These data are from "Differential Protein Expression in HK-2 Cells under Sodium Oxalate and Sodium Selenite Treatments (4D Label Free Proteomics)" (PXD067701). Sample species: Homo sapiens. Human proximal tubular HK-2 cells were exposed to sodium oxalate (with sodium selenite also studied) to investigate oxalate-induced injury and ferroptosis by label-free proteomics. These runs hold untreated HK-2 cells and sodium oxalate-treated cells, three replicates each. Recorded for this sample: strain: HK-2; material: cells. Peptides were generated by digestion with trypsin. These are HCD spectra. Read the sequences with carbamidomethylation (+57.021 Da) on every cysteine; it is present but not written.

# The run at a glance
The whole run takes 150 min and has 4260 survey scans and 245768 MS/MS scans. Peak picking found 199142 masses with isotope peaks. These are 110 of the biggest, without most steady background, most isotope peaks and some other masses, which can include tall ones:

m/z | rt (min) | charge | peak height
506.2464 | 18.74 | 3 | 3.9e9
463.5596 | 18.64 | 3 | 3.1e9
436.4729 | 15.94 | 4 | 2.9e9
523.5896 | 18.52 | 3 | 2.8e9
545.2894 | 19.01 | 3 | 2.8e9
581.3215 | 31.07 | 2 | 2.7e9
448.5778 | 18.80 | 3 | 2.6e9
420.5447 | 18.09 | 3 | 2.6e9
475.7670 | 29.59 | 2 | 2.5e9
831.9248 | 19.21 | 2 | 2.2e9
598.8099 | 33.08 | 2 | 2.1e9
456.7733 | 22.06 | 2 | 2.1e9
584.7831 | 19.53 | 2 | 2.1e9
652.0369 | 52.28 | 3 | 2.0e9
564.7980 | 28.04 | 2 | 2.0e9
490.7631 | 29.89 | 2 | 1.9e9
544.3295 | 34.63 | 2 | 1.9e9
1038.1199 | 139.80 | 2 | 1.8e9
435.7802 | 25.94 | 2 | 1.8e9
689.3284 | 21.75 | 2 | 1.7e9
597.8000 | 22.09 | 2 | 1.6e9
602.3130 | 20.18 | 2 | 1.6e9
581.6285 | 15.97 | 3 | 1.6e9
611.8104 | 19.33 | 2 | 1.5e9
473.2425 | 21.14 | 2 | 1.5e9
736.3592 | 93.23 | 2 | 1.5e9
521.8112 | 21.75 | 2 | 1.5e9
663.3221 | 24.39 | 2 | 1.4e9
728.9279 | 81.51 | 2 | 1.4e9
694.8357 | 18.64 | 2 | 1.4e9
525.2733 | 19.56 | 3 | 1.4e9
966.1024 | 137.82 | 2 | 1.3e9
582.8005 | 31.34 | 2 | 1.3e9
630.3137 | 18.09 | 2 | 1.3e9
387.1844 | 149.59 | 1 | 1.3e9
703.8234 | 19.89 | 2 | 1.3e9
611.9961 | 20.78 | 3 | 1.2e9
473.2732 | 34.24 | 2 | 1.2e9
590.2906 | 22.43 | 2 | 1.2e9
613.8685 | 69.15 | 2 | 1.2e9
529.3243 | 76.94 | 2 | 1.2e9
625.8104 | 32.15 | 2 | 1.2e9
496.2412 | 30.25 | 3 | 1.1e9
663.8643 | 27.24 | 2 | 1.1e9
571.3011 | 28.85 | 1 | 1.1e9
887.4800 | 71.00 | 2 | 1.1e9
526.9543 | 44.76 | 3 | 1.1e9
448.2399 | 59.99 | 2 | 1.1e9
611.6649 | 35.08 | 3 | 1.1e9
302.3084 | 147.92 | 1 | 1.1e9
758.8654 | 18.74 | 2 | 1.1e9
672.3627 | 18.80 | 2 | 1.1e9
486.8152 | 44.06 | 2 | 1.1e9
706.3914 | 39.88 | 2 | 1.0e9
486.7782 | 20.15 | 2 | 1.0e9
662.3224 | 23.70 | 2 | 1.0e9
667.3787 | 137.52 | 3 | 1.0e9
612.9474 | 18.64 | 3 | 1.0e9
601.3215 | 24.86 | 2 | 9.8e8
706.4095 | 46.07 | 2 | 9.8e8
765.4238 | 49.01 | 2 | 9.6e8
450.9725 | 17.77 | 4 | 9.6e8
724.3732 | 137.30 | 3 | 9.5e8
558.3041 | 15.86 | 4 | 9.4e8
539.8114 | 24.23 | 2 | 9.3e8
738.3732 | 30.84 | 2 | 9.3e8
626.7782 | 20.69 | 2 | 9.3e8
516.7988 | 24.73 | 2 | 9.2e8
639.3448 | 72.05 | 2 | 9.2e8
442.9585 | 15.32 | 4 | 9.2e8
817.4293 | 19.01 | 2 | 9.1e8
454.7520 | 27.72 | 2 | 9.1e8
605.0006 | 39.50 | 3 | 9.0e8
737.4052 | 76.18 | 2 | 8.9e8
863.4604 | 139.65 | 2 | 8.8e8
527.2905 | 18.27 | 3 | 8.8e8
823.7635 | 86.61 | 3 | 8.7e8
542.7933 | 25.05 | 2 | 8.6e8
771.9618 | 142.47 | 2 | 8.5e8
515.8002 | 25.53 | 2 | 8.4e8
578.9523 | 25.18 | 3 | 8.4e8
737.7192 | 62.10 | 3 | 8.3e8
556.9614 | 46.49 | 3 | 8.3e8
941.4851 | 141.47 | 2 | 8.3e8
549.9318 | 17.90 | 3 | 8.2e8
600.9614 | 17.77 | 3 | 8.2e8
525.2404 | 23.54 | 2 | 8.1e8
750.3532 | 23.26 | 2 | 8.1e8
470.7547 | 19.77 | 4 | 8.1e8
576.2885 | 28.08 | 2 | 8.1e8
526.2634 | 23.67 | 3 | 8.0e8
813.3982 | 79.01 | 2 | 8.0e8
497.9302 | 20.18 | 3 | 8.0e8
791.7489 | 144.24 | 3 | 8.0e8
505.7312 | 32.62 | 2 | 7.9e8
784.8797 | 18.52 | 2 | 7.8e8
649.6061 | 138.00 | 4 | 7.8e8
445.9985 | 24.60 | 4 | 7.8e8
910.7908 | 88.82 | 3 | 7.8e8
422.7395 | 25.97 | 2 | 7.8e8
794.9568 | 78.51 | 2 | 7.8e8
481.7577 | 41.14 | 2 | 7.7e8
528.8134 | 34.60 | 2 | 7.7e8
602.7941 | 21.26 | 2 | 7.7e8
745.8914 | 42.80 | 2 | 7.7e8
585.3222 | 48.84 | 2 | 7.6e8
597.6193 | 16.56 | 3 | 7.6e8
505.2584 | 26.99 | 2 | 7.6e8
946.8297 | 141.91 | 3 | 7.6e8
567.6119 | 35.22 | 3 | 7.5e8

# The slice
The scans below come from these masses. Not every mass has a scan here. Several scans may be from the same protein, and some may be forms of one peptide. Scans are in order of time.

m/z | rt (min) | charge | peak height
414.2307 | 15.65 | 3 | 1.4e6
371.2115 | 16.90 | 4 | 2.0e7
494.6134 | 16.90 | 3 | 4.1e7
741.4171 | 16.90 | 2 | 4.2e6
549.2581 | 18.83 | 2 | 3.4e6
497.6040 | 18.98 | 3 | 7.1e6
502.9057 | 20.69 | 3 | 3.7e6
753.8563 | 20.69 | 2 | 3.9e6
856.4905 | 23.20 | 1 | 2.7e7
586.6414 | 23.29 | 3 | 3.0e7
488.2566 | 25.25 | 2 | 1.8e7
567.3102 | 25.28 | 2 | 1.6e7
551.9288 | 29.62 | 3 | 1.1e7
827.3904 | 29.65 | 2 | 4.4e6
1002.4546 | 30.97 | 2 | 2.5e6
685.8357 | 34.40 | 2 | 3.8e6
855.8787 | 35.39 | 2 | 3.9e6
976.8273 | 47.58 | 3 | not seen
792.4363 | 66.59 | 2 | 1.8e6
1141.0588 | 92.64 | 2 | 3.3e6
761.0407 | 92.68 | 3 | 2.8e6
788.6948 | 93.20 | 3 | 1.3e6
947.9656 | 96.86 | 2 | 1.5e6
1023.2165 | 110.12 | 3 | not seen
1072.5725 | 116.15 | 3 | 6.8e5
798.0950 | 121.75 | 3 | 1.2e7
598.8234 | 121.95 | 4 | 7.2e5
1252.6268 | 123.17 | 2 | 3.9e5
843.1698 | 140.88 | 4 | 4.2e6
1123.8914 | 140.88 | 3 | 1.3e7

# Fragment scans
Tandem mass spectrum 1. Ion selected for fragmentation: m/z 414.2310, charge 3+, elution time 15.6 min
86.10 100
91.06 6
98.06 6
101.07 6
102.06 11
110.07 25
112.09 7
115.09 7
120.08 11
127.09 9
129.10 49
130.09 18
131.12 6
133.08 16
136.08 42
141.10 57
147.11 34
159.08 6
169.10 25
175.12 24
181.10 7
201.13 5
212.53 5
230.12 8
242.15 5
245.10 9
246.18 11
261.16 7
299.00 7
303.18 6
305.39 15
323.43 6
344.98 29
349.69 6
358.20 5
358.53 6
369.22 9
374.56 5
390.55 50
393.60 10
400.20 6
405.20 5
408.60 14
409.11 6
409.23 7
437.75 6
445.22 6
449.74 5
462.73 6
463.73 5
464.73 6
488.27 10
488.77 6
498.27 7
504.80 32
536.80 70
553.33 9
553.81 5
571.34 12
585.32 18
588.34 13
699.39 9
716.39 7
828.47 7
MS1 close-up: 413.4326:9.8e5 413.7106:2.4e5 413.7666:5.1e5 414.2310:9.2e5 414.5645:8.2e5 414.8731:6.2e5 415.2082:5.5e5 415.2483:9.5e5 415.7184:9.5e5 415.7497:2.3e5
Peaks accounted for:
147.11 y1
246.18 y2
488.27 y8 2+
536.80 y9 2+
358.20 y9 3+
585.32 y10 2+
390.55 y10 3+
169.10 b2
129.10 y1-H2O
130.09 y1-NH3
504.80 y9-CH4SO 2+
553.33 y10-CH4SO 2+
141.10 a2
102.06 imm E
358.53 y9 3+ isotope
Rank 1: APPM(ox)EKPEVVK (high, 98%)
From: Small ribosomal subunit protein uS19 (RPS15, P62841)

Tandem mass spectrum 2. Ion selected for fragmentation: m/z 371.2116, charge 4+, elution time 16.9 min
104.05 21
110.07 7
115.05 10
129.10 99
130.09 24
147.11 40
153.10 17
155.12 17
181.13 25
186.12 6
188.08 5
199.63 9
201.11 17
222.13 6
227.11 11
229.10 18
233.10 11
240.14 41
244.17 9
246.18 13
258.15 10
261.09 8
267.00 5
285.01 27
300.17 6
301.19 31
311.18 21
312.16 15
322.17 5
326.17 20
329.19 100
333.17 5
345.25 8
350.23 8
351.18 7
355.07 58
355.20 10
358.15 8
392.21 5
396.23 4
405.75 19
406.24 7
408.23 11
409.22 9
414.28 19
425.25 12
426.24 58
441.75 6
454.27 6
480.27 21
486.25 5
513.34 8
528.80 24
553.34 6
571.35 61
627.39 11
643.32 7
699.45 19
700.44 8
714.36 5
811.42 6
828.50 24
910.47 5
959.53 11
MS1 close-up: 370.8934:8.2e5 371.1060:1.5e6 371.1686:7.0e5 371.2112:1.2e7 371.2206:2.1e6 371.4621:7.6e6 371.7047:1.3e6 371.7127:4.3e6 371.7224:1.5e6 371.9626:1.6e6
Peaks accounted for:
147.11 y1
246.18 y2
345.25 y3
571.35 y5
699.45 y6
350.23 y6 2+
828.50 y7
959.53 y8
480.27 y8 2+
528.80 y9 2+
258.15 b2
329.19 b3
426.24 b4
129.10 y1-H2O
130.09 y1-NH3
553.34 y5-H2O
405.75 y7-H2O 2+
406.24 y7-NH3 2+
240.14 b2-H2O
311.18 b3-H2O
312.16 b3-NH3
408.23 b4-H2O
409.22 b4-NH3
301.19 a3
227.11 internal PE
233.10 internal ME-CO
261.09 internal ME
326.17 internal PEV
355.20 internal EKP
358.15 internal PME
425.25 internal PEVV
486.25 internal PMEK
104.05 imm M
Rank 1: KEAPPMEKPEVVK (high, 99%)
From: Small ribosomal subunit protein uS19 (RPS15, P62841)

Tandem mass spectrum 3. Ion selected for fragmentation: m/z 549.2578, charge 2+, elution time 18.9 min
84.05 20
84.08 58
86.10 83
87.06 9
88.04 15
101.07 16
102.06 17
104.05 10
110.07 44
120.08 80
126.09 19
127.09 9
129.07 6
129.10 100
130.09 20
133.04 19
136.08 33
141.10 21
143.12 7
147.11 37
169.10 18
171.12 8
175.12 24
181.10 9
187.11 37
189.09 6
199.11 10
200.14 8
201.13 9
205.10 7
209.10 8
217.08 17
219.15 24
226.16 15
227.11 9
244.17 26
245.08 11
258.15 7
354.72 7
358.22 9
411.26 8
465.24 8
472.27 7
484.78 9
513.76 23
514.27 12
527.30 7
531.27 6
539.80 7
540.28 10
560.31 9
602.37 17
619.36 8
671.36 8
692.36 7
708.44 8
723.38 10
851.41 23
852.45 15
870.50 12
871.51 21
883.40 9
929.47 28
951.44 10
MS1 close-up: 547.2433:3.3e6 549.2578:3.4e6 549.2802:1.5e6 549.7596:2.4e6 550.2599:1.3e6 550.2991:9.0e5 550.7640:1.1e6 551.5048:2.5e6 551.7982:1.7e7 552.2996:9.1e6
Peaks accounted for:
147.11 y1
560.31 y5
723.38 y6
883.40 y7
129.10 y1-H2O
130.09 y1-NH3
88.04 a1
187.11 a2
84.05 imm Q-NH3
84.08 imm K-NH3
101.07 imm Q
133.04 imm C(cam)
136.08 imm Y
Rank 1: DVCYADVQK (medium, 70%)
From: Serine/arginine-rich splicing factor 9 (SRSF9, Q13242), if the peptide is right

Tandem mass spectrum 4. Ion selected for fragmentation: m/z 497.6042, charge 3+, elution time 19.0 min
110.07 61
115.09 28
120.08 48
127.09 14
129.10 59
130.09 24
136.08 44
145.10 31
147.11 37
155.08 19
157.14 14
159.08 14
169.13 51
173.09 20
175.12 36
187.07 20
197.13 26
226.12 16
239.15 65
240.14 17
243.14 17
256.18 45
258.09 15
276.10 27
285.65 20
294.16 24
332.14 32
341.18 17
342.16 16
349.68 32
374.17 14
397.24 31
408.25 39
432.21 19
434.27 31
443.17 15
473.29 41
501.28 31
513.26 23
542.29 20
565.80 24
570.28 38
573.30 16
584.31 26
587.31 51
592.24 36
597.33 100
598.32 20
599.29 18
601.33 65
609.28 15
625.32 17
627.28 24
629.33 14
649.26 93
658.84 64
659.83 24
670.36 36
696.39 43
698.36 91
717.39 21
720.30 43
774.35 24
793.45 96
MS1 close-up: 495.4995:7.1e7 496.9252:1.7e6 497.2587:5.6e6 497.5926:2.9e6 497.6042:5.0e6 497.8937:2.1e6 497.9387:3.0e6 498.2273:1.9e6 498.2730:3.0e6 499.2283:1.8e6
Peaks accounted for: -
Rank 1: not identified

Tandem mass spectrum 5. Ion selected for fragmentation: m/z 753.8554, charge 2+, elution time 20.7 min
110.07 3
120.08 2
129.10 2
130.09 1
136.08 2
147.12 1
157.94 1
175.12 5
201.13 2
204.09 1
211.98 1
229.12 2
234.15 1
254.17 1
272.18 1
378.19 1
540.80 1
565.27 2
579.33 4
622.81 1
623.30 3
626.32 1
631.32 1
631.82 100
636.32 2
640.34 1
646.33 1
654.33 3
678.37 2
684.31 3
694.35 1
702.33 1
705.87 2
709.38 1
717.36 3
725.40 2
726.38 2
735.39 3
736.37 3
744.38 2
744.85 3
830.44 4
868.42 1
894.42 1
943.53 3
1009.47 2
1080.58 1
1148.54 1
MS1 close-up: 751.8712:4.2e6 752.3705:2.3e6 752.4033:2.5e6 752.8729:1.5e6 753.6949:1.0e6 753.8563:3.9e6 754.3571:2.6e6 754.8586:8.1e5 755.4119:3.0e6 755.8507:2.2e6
Peaks accounted for:
175.12 y1
579.33 y5
694.35 y6
894.42 y8
1009.47 y9
631.82 y11 2+
684.31 b6
378.19 y3-NH3
1148.54 y10-NH3
622.81 y11-H2O 2+
623.30 y11-NH3 2+
744.85 p-H2O 2+
254.17 internal PR
136.08 imm Y
Rank 1: EDPRDAEDAIYGR (high, 99%)
From: Serine/arginine-rich splicing factor 9 (SRSF9, Q13242)

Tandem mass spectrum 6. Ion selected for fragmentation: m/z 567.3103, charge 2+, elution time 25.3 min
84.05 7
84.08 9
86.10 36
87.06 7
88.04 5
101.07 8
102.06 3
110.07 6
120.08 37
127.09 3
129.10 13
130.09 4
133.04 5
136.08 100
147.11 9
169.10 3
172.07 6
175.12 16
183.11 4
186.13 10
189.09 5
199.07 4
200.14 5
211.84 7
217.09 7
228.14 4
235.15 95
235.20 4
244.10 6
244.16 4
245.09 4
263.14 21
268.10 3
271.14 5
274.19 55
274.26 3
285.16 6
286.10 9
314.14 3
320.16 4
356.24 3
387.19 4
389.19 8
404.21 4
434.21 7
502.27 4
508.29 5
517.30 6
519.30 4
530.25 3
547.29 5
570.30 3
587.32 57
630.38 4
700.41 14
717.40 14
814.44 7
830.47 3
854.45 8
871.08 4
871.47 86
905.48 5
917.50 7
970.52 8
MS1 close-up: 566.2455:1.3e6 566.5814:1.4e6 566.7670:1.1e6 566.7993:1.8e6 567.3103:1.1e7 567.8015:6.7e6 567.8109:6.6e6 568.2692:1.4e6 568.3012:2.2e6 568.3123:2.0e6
Peaks accounted for:
175.12 y1
274.19 y2
587.32 y5
700.41 y6
814.44 y7
871.47 y8
970.52 y9
263.14 b2
320.16 b3
434.21 b4
547.29 b5
570.30 y5-NH3
285.16 y5-H2O 2+
854.45 y8-NH3
235.15 a2
519.30 a5
172.07 internal GN
200.14 internal NL-CO
228.14 internal NL
271.14 internal VGN
314.14 internal PTD
86.10 imm L/I
87.06 imm N
88.04 imm D
136.08 imm Y
Rank 1: YVGNLPTDVR (high, 99%)
From: Serine/arginine-rich splicing factor 9 (SRSF9, Q13242)

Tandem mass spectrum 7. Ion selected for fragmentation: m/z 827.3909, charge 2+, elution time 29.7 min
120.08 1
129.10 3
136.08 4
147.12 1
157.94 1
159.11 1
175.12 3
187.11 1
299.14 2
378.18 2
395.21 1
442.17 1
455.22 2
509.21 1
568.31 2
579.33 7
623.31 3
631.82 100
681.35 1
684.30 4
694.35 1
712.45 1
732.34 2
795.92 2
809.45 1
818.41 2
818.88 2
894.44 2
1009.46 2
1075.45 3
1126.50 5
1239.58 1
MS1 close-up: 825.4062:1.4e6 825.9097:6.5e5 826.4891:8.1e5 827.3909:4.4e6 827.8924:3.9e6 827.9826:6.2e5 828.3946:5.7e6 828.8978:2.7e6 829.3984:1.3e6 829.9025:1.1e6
Relative to scan 5, the neutral mass is about 147.07 Da heavier. Shared peaks include that scan's y1, y5, y6, y8, y9 and y11 2+.
Peaks accounted for:
175.12 y1
395.21 y3
579.33 y5
694.35 y6
894.44 y8
1009.46 y9
631.82 y11 2+
1075.45 b9
378.18 y3-NH3
623.31 y11-NH3 2+
818.88 p-NH3 2+
684.30 internal PRDAED
120.08 imm F
136.08 imm Y
Rank 1: FEDPRDAEDAIYGR (high, 99%)
From: Serine/arginine-rich splicing factor 9 (SRSF9, Q13242)

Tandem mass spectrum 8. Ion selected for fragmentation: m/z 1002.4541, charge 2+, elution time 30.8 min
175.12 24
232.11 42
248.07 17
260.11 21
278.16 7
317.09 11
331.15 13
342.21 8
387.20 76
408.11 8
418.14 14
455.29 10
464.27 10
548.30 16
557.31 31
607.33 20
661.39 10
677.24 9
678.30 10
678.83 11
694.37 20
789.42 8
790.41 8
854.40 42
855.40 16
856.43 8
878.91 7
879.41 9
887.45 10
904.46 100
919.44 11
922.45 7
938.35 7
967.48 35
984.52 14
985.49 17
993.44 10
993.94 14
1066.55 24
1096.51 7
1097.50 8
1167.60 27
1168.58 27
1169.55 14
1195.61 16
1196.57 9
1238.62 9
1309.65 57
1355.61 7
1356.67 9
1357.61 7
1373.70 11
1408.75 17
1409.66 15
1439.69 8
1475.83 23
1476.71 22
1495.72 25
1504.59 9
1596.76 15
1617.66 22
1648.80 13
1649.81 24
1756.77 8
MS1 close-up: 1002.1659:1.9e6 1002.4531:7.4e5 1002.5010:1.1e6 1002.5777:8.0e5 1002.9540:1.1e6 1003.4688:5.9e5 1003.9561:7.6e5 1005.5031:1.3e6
Peaks accounted for:
175.12 y1
387.20 y3
557.31 y5
694.37 y6
854.40 y7
967.48 y8
1066.55 y9
1195.61 y10
1309.65 y11
1495.72 y13
1596.76 y14
878.91 y15 2+
248.07 b2
408.11 b3
938.35 b8
1504.59 b13
677.24 b6-H2O
993.44 p-H2O 2+
993.94 p-NH3 2+
342.21 internal EVI
879.41 y15 2+ isotope
Rank 1: SCCTSVNEVICHGIPDR (high, 99%)
From: Methionine aminopeptidase 1 (METAP1, P53582)

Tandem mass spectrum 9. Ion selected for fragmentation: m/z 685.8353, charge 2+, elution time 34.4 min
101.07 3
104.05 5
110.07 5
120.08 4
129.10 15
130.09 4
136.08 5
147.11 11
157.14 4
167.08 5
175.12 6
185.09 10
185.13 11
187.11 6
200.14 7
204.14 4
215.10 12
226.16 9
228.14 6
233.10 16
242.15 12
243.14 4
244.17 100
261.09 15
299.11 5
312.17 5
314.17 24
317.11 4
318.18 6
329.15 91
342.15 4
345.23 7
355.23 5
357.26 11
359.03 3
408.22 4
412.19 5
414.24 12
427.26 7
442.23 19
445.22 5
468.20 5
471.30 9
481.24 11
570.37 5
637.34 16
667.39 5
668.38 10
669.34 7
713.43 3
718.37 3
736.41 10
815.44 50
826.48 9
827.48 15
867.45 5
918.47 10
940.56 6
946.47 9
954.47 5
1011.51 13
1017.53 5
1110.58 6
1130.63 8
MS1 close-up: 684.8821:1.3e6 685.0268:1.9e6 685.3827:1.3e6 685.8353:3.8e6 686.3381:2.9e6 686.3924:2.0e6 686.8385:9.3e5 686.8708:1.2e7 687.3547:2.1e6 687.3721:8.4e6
Peaks accounted for:
147.11 y1
204.14 y2
318.18 y3
481.24 y4
637.34 y6
736.41 y7
867.45 y8
1011.51 y10
1110.58 y11
261.09 b2
129.10 y1-H2O
130.09 y1-NH3
187.11 y2-NH3
233.10 a2
104.05 imm M
136.08 imm Y
Rank 1: EMVGSMVGVYNGK (high, 99%)
From: Small ribosomal subunit protein uS19 (RPS15, P62841)

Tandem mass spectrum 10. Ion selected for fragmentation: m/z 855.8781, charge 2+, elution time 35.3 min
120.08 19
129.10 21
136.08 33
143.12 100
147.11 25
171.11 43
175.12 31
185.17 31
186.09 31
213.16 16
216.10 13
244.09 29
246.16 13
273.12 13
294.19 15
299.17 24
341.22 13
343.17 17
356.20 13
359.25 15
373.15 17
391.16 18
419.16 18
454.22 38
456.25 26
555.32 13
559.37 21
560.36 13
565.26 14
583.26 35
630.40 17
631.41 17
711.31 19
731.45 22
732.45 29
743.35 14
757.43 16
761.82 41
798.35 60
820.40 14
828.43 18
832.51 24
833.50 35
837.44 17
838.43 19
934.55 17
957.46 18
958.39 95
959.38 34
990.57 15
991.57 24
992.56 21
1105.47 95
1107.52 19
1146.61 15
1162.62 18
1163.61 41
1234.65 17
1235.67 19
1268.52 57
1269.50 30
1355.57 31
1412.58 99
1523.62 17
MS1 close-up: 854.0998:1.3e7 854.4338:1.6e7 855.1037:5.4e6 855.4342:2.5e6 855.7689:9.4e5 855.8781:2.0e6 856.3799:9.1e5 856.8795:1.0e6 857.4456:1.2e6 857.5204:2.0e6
Peaks accounted for:
147.11 y1
294.19 y2
454.22 y3
583.26 y4
711.31 y5
798.35 y6
958.39 y7
1105.47 y8
1268.52 y9
1355.57 y10
1412.58 y11
171.11 b2
299.17 b3
356.20 b4
129.10 y1-H2O
565.26 y4-H2O
1523.62 y12-NH3
761.82 y12-H2O 2+
143.12 a2
186.09 internal QG
273.12 internal QGS
120.08 imm F
136.08 imm Y
Rank 1: GIQGSYFCSQECFK (high, 99%)
From: Methionine aminopeptidase 1 (METAP1, P53582)

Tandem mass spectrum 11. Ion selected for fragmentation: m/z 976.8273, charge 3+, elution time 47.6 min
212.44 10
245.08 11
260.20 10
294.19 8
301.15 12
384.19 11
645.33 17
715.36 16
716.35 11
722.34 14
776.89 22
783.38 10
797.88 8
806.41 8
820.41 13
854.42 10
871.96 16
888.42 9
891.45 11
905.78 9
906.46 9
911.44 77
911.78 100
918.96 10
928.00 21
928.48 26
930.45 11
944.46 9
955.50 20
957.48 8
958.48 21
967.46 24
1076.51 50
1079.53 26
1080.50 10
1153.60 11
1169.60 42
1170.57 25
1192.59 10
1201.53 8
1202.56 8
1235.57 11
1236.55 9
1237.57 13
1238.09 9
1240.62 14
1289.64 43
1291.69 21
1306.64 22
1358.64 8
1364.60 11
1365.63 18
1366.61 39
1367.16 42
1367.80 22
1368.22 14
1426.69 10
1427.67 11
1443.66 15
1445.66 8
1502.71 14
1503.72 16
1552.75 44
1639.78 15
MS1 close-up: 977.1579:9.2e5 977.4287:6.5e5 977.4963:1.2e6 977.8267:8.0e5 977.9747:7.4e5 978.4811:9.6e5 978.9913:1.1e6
Peaks accounted for:
260.20 y2
891.45 y8
1192.59 y11
1289.64 y12
645.33 y12 2+
1426.69 y13
888.42 y16 2+
911.44 y24 3+
944.46 y25 3+
294.19 b3
1153.60 b10
1502.71 b13
1639.78 b14
820.41 b14 2+
1235.57 b22 2+
797.88 y15-H2O 2+
1503.72 b13 isotope
Rank 1: PVPSYIQRPDYADHPLGMSESEQALK (fairly high, 85%)
From: Methionine aminopeptidase 1 (METAP1, P53582)

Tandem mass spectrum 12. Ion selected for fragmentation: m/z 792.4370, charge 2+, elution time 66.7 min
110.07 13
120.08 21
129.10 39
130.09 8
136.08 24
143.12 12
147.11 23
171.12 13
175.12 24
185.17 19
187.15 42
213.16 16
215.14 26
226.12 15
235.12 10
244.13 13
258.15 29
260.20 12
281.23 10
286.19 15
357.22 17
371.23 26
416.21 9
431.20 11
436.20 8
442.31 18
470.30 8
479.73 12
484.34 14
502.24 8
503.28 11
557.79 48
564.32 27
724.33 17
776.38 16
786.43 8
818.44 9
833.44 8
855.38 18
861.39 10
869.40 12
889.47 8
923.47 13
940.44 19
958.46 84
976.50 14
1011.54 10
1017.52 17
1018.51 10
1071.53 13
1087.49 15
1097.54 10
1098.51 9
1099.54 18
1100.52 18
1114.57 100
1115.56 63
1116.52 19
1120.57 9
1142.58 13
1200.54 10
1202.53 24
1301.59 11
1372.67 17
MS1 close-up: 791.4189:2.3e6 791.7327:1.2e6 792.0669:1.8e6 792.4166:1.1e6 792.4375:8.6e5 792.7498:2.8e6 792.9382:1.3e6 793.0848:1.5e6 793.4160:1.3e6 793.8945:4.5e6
Peaks accounted for:
147.11 y1
260.20 y2
503.28 y4
833.44 y7
1017.52 y9
1114.57 y10
557.79 y10 2+
213.16 b2
357.22 b4
470.30 b5
129.10 y1-H2O
130.09 y1-NH3
1097.54 y10-NH3
185.17 a2
442.31 a5
226.12 internal VSG-H2O
244.13 internal VSG
258.15 internal SGL
Rank 1: LVSGLPPSGSWQDLK (high, 99%)
From: Serine/arginine-rich splicing factor 9 (SRSF9, Q13242)

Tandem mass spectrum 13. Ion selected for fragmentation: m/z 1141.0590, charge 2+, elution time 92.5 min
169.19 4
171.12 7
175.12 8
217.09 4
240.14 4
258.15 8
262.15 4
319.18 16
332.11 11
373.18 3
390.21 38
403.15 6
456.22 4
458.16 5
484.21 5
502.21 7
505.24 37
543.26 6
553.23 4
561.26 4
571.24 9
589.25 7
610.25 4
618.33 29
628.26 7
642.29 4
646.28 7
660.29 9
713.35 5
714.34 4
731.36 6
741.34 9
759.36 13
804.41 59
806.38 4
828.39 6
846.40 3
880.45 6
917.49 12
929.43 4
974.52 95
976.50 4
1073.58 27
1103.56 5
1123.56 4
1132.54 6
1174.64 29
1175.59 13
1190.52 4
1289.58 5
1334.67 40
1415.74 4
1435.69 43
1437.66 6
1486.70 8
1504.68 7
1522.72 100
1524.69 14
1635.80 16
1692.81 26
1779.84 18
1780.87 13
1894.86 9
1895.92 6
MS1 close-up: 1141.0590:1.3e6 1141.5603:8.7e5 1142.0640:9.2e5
Peaks accounted for:
175.12 y1
262.15 y2
319.18 y3
390.21 y4
505.24 y5
618.33 y6
804.41 y7
917.49 y8
974.52 y9
1073.58 y10
1174.64 y11
1334.67 y12
1435.69 y13
171.12 b2
258.15 b3
502.21 b5
589.25 b6
646.28 b7
759.36 b8
846.40 b9
373.18 y4-NH3
240.14 b3-H2O
484.21 b5-H2O
571.24 b6-H2O
628.26 b7-H2O
741.34 b8-H2O
828.39 b9-H2O
929.43 b10-H2O
1190.52 b12-H2O
1289.58 b13-H2O
561.26 a6
731.36 a8
1132.54 p-NH3 2+
332.11 internal SED
403.15 internal ASED
Rank 1: VASEDSGLSTCTVGLWIDAGSR (high, 99%)
From: Mitochondrial-processing peptidase subunit beta (PMPCB, O75439)

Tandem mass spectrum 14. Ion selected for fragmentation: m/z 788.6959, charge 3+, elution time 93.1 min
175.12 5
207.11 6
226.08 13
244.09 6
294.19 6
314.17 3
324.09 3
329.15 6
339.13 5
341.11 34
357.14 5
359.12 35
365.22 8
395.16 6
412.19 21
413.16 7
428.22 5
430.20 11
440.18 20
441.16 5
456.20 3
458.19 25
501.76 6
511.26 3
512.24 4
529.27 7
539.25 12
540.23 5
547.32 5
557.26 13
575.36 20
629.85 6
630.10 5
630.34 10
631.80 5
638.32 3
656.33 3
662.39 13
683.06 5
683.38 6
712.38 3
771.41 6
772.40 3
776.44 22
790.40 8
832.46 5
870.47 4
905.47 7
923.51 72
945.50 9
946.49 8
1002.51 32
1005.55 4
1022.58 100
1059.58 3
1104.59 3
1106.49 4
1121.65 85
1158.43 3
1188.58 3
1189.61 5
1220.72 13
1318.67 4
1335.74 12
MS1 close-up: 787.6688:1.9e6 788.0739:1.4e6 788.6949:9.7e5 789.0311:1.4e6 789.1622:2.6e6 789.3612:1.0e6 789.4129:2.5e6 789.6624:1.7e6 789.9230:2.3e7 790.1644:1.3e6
Peaks accounted for:
175.12 y1
547.32 y5
1002.51 y9
501.76 y9 2+
1188.58 y10
Rank 1: ICEGGWQDETWPDGWTAVTR (low, 45%)
From: Methionine aminopeptidase 1 (METAP1, P53582), if the peptide is right

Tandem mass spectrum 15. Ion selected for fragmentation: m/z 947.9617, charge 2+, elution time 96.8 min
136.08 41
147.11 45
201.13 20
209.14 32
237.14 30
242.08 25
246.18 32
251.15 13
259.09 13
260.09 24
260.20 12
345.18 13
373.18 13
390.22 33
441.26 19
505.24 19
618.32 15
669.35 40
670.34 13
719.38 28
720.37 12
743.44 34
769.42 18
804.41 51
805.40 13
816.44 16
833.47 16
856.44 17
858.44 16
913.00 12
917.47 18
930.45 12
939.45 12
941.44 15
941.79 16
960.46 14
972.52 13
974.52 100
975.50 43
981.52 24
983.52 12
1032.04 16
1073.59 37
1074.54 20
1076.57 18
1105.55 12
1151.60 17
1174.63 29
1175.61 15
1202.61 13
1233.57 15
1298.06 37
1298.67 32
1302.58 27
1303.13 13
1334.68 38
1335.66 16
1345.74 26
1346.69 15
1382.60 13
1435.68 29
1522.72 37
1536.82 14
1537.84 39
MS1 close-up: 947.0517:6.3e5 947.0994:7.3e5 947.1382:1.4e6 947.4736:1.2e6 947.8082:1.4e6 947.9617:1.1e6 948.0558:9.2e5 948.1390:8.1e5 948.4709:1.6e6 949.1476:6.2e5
Relative to scan 13, this peptide measures about 386.19 Da lighter. The peaks in common include scan 13's y6, y7, y8, y9, y10, y11, y12 and y13.
Peaks accounted for:
390.22 y4
505.24 y5
618.32 y6
804.41 y7
917.47 y8
974.52 y9
1073.59 y10
1174.63 y11
1334.68 y12
1435.68 y13
1522.72 y14
260.09 b3
373.18 b4
242.08 b3-H2O
345.18 a4
939.45 p-NH3 2+
Rank 1: DSGLSTCTVGLWIDAGSR (high, 99%)
From: Mitochondrial-processing peptidase subunit beta (PMPCB, O75439)

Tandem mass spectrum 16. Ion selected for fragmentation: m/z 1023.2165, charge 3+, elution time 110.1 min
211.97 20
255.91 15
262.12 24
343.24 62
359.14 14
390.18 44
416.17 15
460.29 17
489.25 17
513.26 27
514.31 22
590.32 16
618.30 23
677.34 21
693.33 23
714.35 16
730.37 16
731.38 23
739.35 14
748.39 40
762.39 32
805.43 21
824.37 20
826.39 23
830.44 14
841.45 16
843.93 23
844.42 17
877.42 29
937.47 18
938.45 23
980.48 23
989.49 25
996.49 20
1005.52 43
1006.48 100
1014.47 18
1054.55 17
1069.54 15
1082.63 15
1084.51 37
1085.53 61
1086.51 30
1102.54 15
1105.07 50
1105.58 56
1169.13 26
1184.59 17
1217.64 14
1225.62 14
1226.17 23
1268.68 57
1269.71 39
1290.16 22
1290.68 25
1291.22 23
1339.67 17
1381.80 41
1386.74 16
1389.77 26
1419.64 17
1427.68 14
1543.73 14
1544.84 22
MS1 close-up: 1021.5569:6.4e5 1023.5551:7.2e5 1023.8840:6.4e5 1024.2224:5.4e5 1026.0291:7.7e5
Peaks accounted for:
343.24 y3
1082.63 y9
1268.68 y11
1381.80 y12
1544.84 y13
841.45 y14 2+
1105.07 y19 2+
1169.13 y20 2+
262.12 b2
390.18 b3
489.25 b4
618.30 b5
731.38 b6
1386.74 b12
762.39 b13 2+
843.93 b14 2+
1217.64 b21 2+
714.35 b6-NH3
1290.16 b22-H2O 2+
Rank 1: FNQVEIKPEMIGHYLGEFSITYKPVK (fairly high, 90%)
From: Small ribosomal subunit protein uS19 (RPS15, P62841)

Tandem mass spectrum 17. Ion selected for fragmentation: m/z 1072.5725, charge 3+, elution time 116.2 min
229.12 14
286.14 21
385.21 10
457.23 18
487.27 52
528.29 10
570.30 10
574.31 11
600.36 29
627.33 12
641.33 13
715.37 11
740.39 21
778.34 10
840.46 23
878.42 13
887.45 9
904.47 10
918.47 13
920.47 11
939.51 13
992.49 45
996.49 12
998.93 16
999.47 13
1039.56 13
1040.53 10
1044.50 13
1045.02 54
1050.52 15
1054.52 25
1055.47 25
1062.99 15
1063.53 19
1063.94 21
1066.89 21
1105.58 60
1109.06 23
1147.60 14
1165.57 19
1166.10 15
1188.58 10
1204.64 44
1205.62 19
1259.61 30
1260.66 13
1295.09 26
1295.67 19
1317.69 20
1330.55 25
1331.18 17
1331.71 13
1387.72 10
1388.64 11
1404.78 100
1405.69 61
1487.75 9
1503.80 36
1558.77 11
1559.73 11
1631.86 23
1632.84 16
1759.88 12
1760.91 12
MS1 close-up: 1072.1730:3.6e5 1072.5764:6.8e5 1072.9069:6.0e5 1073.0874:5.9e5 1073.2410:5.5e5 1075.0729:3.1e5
Peaks accounted for:
840.46 y7
939.51 y8
1147.60 y10
574.31 y10 2+
918.47 y16 2+
996.49 y18 2+
1045.02 y19 2+
1109.06 y20 2+
229.12 b2
457.23 b4
627.33 b6
641.33 b13 2+
1188.58 b23 2+
1487.75 y13-NH3
1066.89 p-NH3 3+
Rank 1: EVLDVAAGMIKPGVTTEEIDHAVHLACIAR (fairly high, 90%)
From: Methionine aminopeptidase 1 (METAP1, P53582)
Likely interfering peptide: GIDVQQVSLVINYDLPTNR [z=2] - y6 715.37, b7 740.39, y13 1503.80, y14 1631.86

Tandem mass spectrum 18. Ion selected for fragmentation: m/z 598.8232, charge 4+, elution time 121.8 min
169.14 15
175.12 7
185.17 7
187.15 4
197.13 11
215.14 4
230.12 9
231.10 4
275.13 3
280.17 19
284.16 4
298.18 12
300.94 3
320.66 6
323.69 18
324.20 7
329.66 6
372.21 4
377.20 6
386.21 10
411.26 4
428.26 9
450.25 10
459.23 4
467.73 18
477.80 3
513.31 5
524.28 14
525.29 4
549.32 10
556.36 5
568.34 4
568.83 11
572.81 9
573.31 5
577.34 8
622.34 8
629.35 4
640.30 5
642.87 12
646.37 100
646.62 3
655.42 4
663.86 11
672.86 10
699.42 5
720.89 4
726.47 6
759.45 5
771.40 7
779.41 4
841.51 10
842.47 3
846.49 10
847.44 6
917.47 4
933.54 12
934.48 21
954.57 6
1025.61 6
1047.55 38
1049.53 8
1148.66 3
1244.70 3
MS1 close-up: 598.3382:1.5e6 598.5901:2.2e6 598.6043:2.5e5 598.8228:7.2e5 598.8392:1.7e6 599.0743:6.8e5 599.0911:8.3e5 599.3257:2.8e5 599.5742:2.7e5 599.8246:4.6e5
Peaks accounted for:
428.26 y4
556.36 y5
655.42 y6
726.47 y7
954.57 y9
477.80 y9 2+
1025.61 y10
513.31 y10 2+
577.34 y11 2+
642.87 y12 2+
779.41 y14 2+
568.34 y11-H2O 2+
568.83 y11-NH3 2+
324.20 b3-NH3
185.17 a2
Rank 1: LVQTTYECLMQAIDAVKPGVR (fairly high, 90%)
From: Methionine aminopeptidase 1 (METAP1, P53582)
Likely interfering peptide: HHGPQTLYLPVTLSSIPVFQR [z=4] - b2 275.13, y3 450.25, y4 549.32, y5 646.37, y7 846.49

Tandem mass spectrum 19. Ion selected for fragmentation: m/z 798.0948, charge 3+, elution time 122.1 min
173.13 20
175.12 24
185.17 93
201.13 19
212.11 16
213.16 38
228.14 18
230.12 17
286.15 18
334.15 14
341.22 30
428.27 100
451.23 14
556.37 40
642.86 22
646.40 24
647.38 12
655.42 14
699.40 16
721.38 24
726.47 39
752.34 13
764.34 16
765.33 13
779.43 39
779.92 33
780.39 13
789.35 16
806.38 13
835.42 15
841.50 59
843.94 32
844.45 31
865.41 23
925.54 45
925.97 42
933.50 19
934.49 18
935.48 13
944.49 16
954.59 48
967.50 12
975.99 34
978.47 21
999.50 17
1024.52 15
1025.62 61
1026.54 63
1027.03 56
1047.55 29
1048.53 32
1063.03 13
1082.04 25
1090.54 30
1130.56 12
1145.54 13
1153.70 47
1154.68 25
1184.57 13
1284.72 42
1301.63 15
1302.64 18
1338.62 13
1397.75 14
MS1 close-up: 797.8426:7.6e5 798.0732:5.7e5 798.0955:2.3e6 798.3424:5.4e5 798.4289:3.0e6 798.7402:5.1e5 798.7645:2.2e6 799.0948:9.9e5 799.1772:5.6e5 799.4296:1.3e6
Same neutral mass as scan 18, in a different charge state and at about the same time. Recurring here: scan 18's y4, y5, y6, y7, y9, y10 and y12 2+.
Peaks accounted for:
175.12 y1
428.27 y4
556.37 y5
655.42 y6
726.47 y7
841.50 y8
954.59 y9
1025.62 y10
1153.70 y11
1284.72 y12
642.86 y12 2+
699.40 y13 2+
779.43 y14 2+
843.94 y15 2+
975.99 y17 2+
1026.54 y18 2+
1090.54 y19 2+
213.16 b2
341.22 b3
835.42 b7
967.50 y17-NH3 2+
1082.04 y19-NH3 2+
185.17 a2
212.11 internal QT-H2O
228.14 internal VQ
230.12 internal QT
Rank 1: LVQTTYECLMQAIDAVKPGVR (high, 99%)
From: Methionine aminopeptidase 1 (METAP1, P53582)

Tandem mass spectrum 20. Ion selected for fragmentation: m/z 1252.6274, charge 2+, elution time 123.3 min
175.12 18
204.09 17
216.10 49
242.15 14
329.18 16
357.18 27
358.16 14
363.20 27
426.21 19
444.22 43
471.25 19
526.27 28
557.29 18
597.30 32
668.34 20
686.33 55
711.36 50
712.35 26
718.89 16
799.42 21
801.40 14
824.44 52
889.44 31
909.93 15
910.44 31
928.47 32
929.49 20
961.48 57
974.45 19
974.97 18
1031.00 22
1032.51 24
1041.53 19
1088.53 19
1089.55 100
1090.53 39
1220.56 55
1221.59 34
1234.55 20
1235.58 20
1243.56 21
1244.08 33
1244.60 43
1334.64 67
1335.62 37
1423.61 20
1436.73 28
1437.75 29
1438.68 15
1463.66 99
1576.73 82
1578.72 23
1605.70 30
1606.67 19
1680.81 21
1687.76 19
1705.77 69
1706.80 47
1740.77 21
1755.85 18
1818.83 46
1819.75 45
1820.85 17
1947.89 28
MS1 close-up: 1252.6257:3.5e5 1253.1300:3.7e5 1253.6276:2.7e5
Peaks accounted for:
363.20 y3
526.27 y4
597.30 y5
824.44 y7
961.48 y8
1032.51 y9
1089.55 y10
1334.64 y12
1463.66 y13
1576.73 y14
1705.77 y15
909.93 y16 2+
1947.89 y17
974.45 y17 2+
1031.00 y18 2+
1088.53 y19 2+
216.10 b2
329.18 b3
444.22 b4
557.29 b5
686.33 b6
799.42 b7
928.47 b8
1041.53 b9
1680.81 b15
1687.76 y15-H2O
426.21 b4-H2O
910.44 b8-H2O
1244.08 p-NH3 2+
Rank 1: SQLDLELEIENMGAHLNAYTSR (high, 99%)
From: Mitochondrial-processing peptidase subunit beta (PMPCB, O75439)

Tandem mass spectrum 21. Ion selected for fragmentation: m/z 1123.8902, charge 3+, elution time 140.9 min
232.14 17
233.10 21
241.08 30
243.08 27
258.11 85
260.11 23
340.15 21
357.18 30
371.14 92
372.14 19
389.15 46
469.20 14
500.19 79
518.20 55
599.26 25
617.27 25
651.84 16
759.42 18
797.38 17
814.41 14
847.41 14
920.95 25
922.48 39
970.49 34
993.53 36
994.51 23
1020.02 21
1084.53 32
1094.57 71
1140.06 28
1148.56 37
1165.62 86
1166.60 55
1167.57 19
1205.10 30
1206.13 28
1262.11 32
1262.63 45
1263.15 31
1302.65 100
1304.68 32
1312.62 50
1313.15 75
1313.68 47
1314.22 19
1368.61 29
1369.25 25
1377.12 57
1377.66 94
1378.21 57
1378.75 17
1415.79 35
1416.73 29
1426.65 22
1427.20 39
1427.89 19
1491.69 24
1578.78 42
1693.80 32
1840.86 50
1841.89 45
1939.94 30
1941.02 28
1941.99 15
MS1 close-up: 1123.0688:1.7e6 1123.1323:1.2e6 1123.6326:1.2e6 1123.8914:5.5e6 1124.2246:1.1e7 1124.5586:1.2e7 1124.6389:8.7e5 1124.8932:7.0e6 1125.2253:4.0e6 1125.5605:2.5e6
Peaks accounted for:
232.14 y2
759.42 y7
922.48 y8
993.53 y9
1094.57 y10
1165.62 y11
1302.65 y12
651.84 y12 2+
1578.78 y14
1693.80 y15
847.41 y15 2+
920.95 y16 2+
1939.94 y17
970.49 y17 2+
1020.02 y18 2+
1084.53 y19 2+
1148.56 y20 2+
1205.10 y21 2+
389.15 b3
518.20 b4
617.27 b5
1140.06 y20-NH3 2+
243.08 b2-H2O
371.14 b3-H2O
500.19 b4-H2O
599.26 b5-H2O
233.10 a2
258.11 internal QE
260.11 internal MQ
Rank 1: EMQEVETNLQEVVFDYLHATAYQNTALGR (high, 99%)
From: Mitochondrial-processing peptidase subunit beta (PMPCB, O75439)

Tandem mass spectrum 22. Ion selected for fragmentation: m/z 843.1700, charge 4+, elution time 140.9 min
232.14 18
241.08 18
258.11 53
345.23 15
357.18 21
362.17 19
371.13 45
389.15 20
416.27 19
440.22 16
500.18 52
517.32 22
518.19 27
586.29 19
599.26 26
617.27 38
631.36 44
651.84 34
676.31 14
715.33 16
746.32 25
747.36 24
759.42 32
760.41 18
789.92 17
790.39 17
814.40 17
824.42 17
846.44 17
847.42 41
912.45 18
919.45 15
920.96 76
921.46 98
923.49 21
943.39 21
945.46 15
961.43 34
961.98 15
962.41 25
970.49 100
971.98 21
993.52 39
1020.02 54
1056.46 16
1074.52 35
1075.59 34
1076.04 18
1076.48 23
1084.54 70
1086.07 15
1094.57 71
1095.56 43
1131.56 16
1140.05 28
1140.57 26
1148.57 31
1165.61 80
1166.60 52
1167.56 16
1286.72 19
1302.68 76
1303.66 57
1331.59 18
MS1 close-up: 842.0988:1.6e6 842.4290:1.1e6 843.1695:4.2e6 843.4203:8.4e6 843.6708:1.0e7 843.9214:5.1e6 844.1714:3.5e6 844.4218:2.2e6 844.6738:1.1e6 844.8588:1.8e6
Same neutral mass as scan 21, in a different charge state and at about the same time. The peaks in common include scan 21's y11, y12 2+, y15 2+, y16 2+, y17 2+, y18 2+, y19 2+ and y20 2+.
Peaks accounted for:
232.14 y2
345.23 y3
416.27 y4
517.32 y5
631.36 y6
759.42 y7
993.52 y9
1094.57 y10
1165.61 y11
1302.68 y12
651.84 y12 2+
789.92 y14 2+
847.42 y15 2+
920.96 y16 2+
970.49 y17 2+
1020.02 y18 2+
1084.54 y19 2+
1148.57 y20 2+
389.15 b3
518.19 b4
617.27 b5
746.32 b6
1331.59 b11
912.45 y16-NH3 2+
961.98 y17-NH3 2+
1076.04 y19-NH3 2+
1140.05 y20-NH3 2+
1303.66 y23-H2O 2+
371.13 b3-H2O
500.18 b4-H2O
599.26 b5-H2O
943.39 b8-H2O
1056.46 b9-H2O
258.11 internal QE
357.18 internal QEV
362.17 internal VFD
921.46 y16 2+ isotope
Rank 1: EMQEVETNLQEVVFDYLHATAYQNTALGR (high, 99%)
From: Mitochondrial-processing peptidase subunit beta (PMPCB, O75439)

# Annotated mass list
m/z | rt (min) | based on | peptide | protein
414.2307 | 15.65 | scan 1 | APPM(ox)EKPEVVK | RPS15
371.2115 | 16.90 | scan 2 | KEAPPMEKPEVVK | RPS15
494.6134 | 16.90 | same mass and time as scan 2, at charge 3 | KEAPPMEKPEVVK | RPS15
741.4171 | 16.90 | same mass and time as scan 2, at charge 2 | KEAPPMEKPEVVK | RPS15
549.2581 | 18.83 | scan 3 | DVCYADVQK (uncertain) | SRSF9, if the peptide is right
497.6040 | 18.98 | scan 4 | unknown | -
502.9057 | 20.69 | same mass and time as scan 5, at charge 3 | EDPRDAEDAIYGR | SRSF9
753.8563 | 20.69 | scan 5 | EDPRDAEDAIYGR | SRSF9
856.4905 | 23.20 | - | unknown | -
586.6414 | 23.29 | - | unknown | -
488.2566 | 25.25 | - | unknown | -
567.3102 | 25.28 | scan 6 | YVGNLPTDVR | SRSF9
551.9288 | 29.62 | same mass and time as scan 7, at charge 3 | FEDPRDAEDAIYGR | SRSF9
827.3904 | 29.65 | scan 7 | FEDPRDAEDAIYGR | SRSF9
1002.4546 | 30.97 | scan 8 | SCCTSVNEVICHGIPDR | METAP1
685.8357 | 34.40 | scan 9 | EMVGSMVGVYNGK | RPS15
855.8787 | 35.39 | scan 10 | GIQGSYFCSQECFK | METAP1
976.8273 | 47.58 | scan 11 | PVPSYIQRPDYADHPLGMSESEQALK | METAP1
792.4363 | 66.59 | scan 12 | LVSGLPPSGSWQDLK | SRSF9
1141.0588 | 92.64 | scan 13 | VASEDSGLSTCTVGLWIDAGSR | PMPCB
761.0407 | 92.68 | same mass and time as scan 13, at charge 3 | VASEDSGLSTCTVGLWIDAGSR | PMPCB
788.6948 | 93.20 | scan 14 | ICEGGWQDETWPDGWTAVTR (only a guess) | METAP1, if the peptide is right
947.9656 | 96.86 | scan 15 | DSGLSTCTVGLWIDAGSR | PMPCB
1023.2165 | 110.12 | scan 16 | FNQVEIKPEMIGHYLGEFSITYKPVK | RPS15
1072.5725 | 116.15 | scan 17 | EVLDVAAGMIKPGVTTEEIDHAVHLACIAR | METAP1
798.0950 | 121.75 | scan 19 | LVQTTYECLMQAIDAVKPGVR | METAP1
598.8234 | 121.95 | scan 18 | LVQTTYECLMQAIDAVKPGVR | METAP1
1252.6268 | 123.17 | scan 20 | SQLDLELEIENMGAHLNAYTSR | PMPCB
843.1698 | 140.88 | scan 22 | EMQEVETNLQEVVFDYLHATAYQNTALGR | PMPCB
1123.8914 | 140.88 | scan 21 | EMQEVETNLQEVVFDYLHATAYQNTALGR | PMPCB

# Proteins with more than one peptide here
- Scans 1, 2, 9 and 16: 4 peptides of Small ribosomal subunit protein uS19 (RPS15, P62841). These scans cover residues 65-77, 88-100 and 102-127 of its 145 residues.
- Scans 5, 6, 7 and 12: 4 peptides of Serine/arginine-rich splicing factor 9 (SRSF9, Q13242). These scans cover residues 17-26, 59-72 and 114-128 of its 221 residues. Scan 3 may belong here too.
- Scans 8, 10, 11, 17, 18 and 19: 5 peptides of Methionine aminopeptidase 1 (METAP1, P53582). These scans cover residues 29-42, 98-123, 148-177, 192-208 and 248-268 of its 386 residues. Scan 14 may belong here too.
- Scans 13, 15, 20, 21 and 22: 4 peptides of Mitochondrial-processing peptidase subunit beta (PMPCB, O75439). These scans cover residues 69-90, 115-136 and 181-209 of its 489 residues.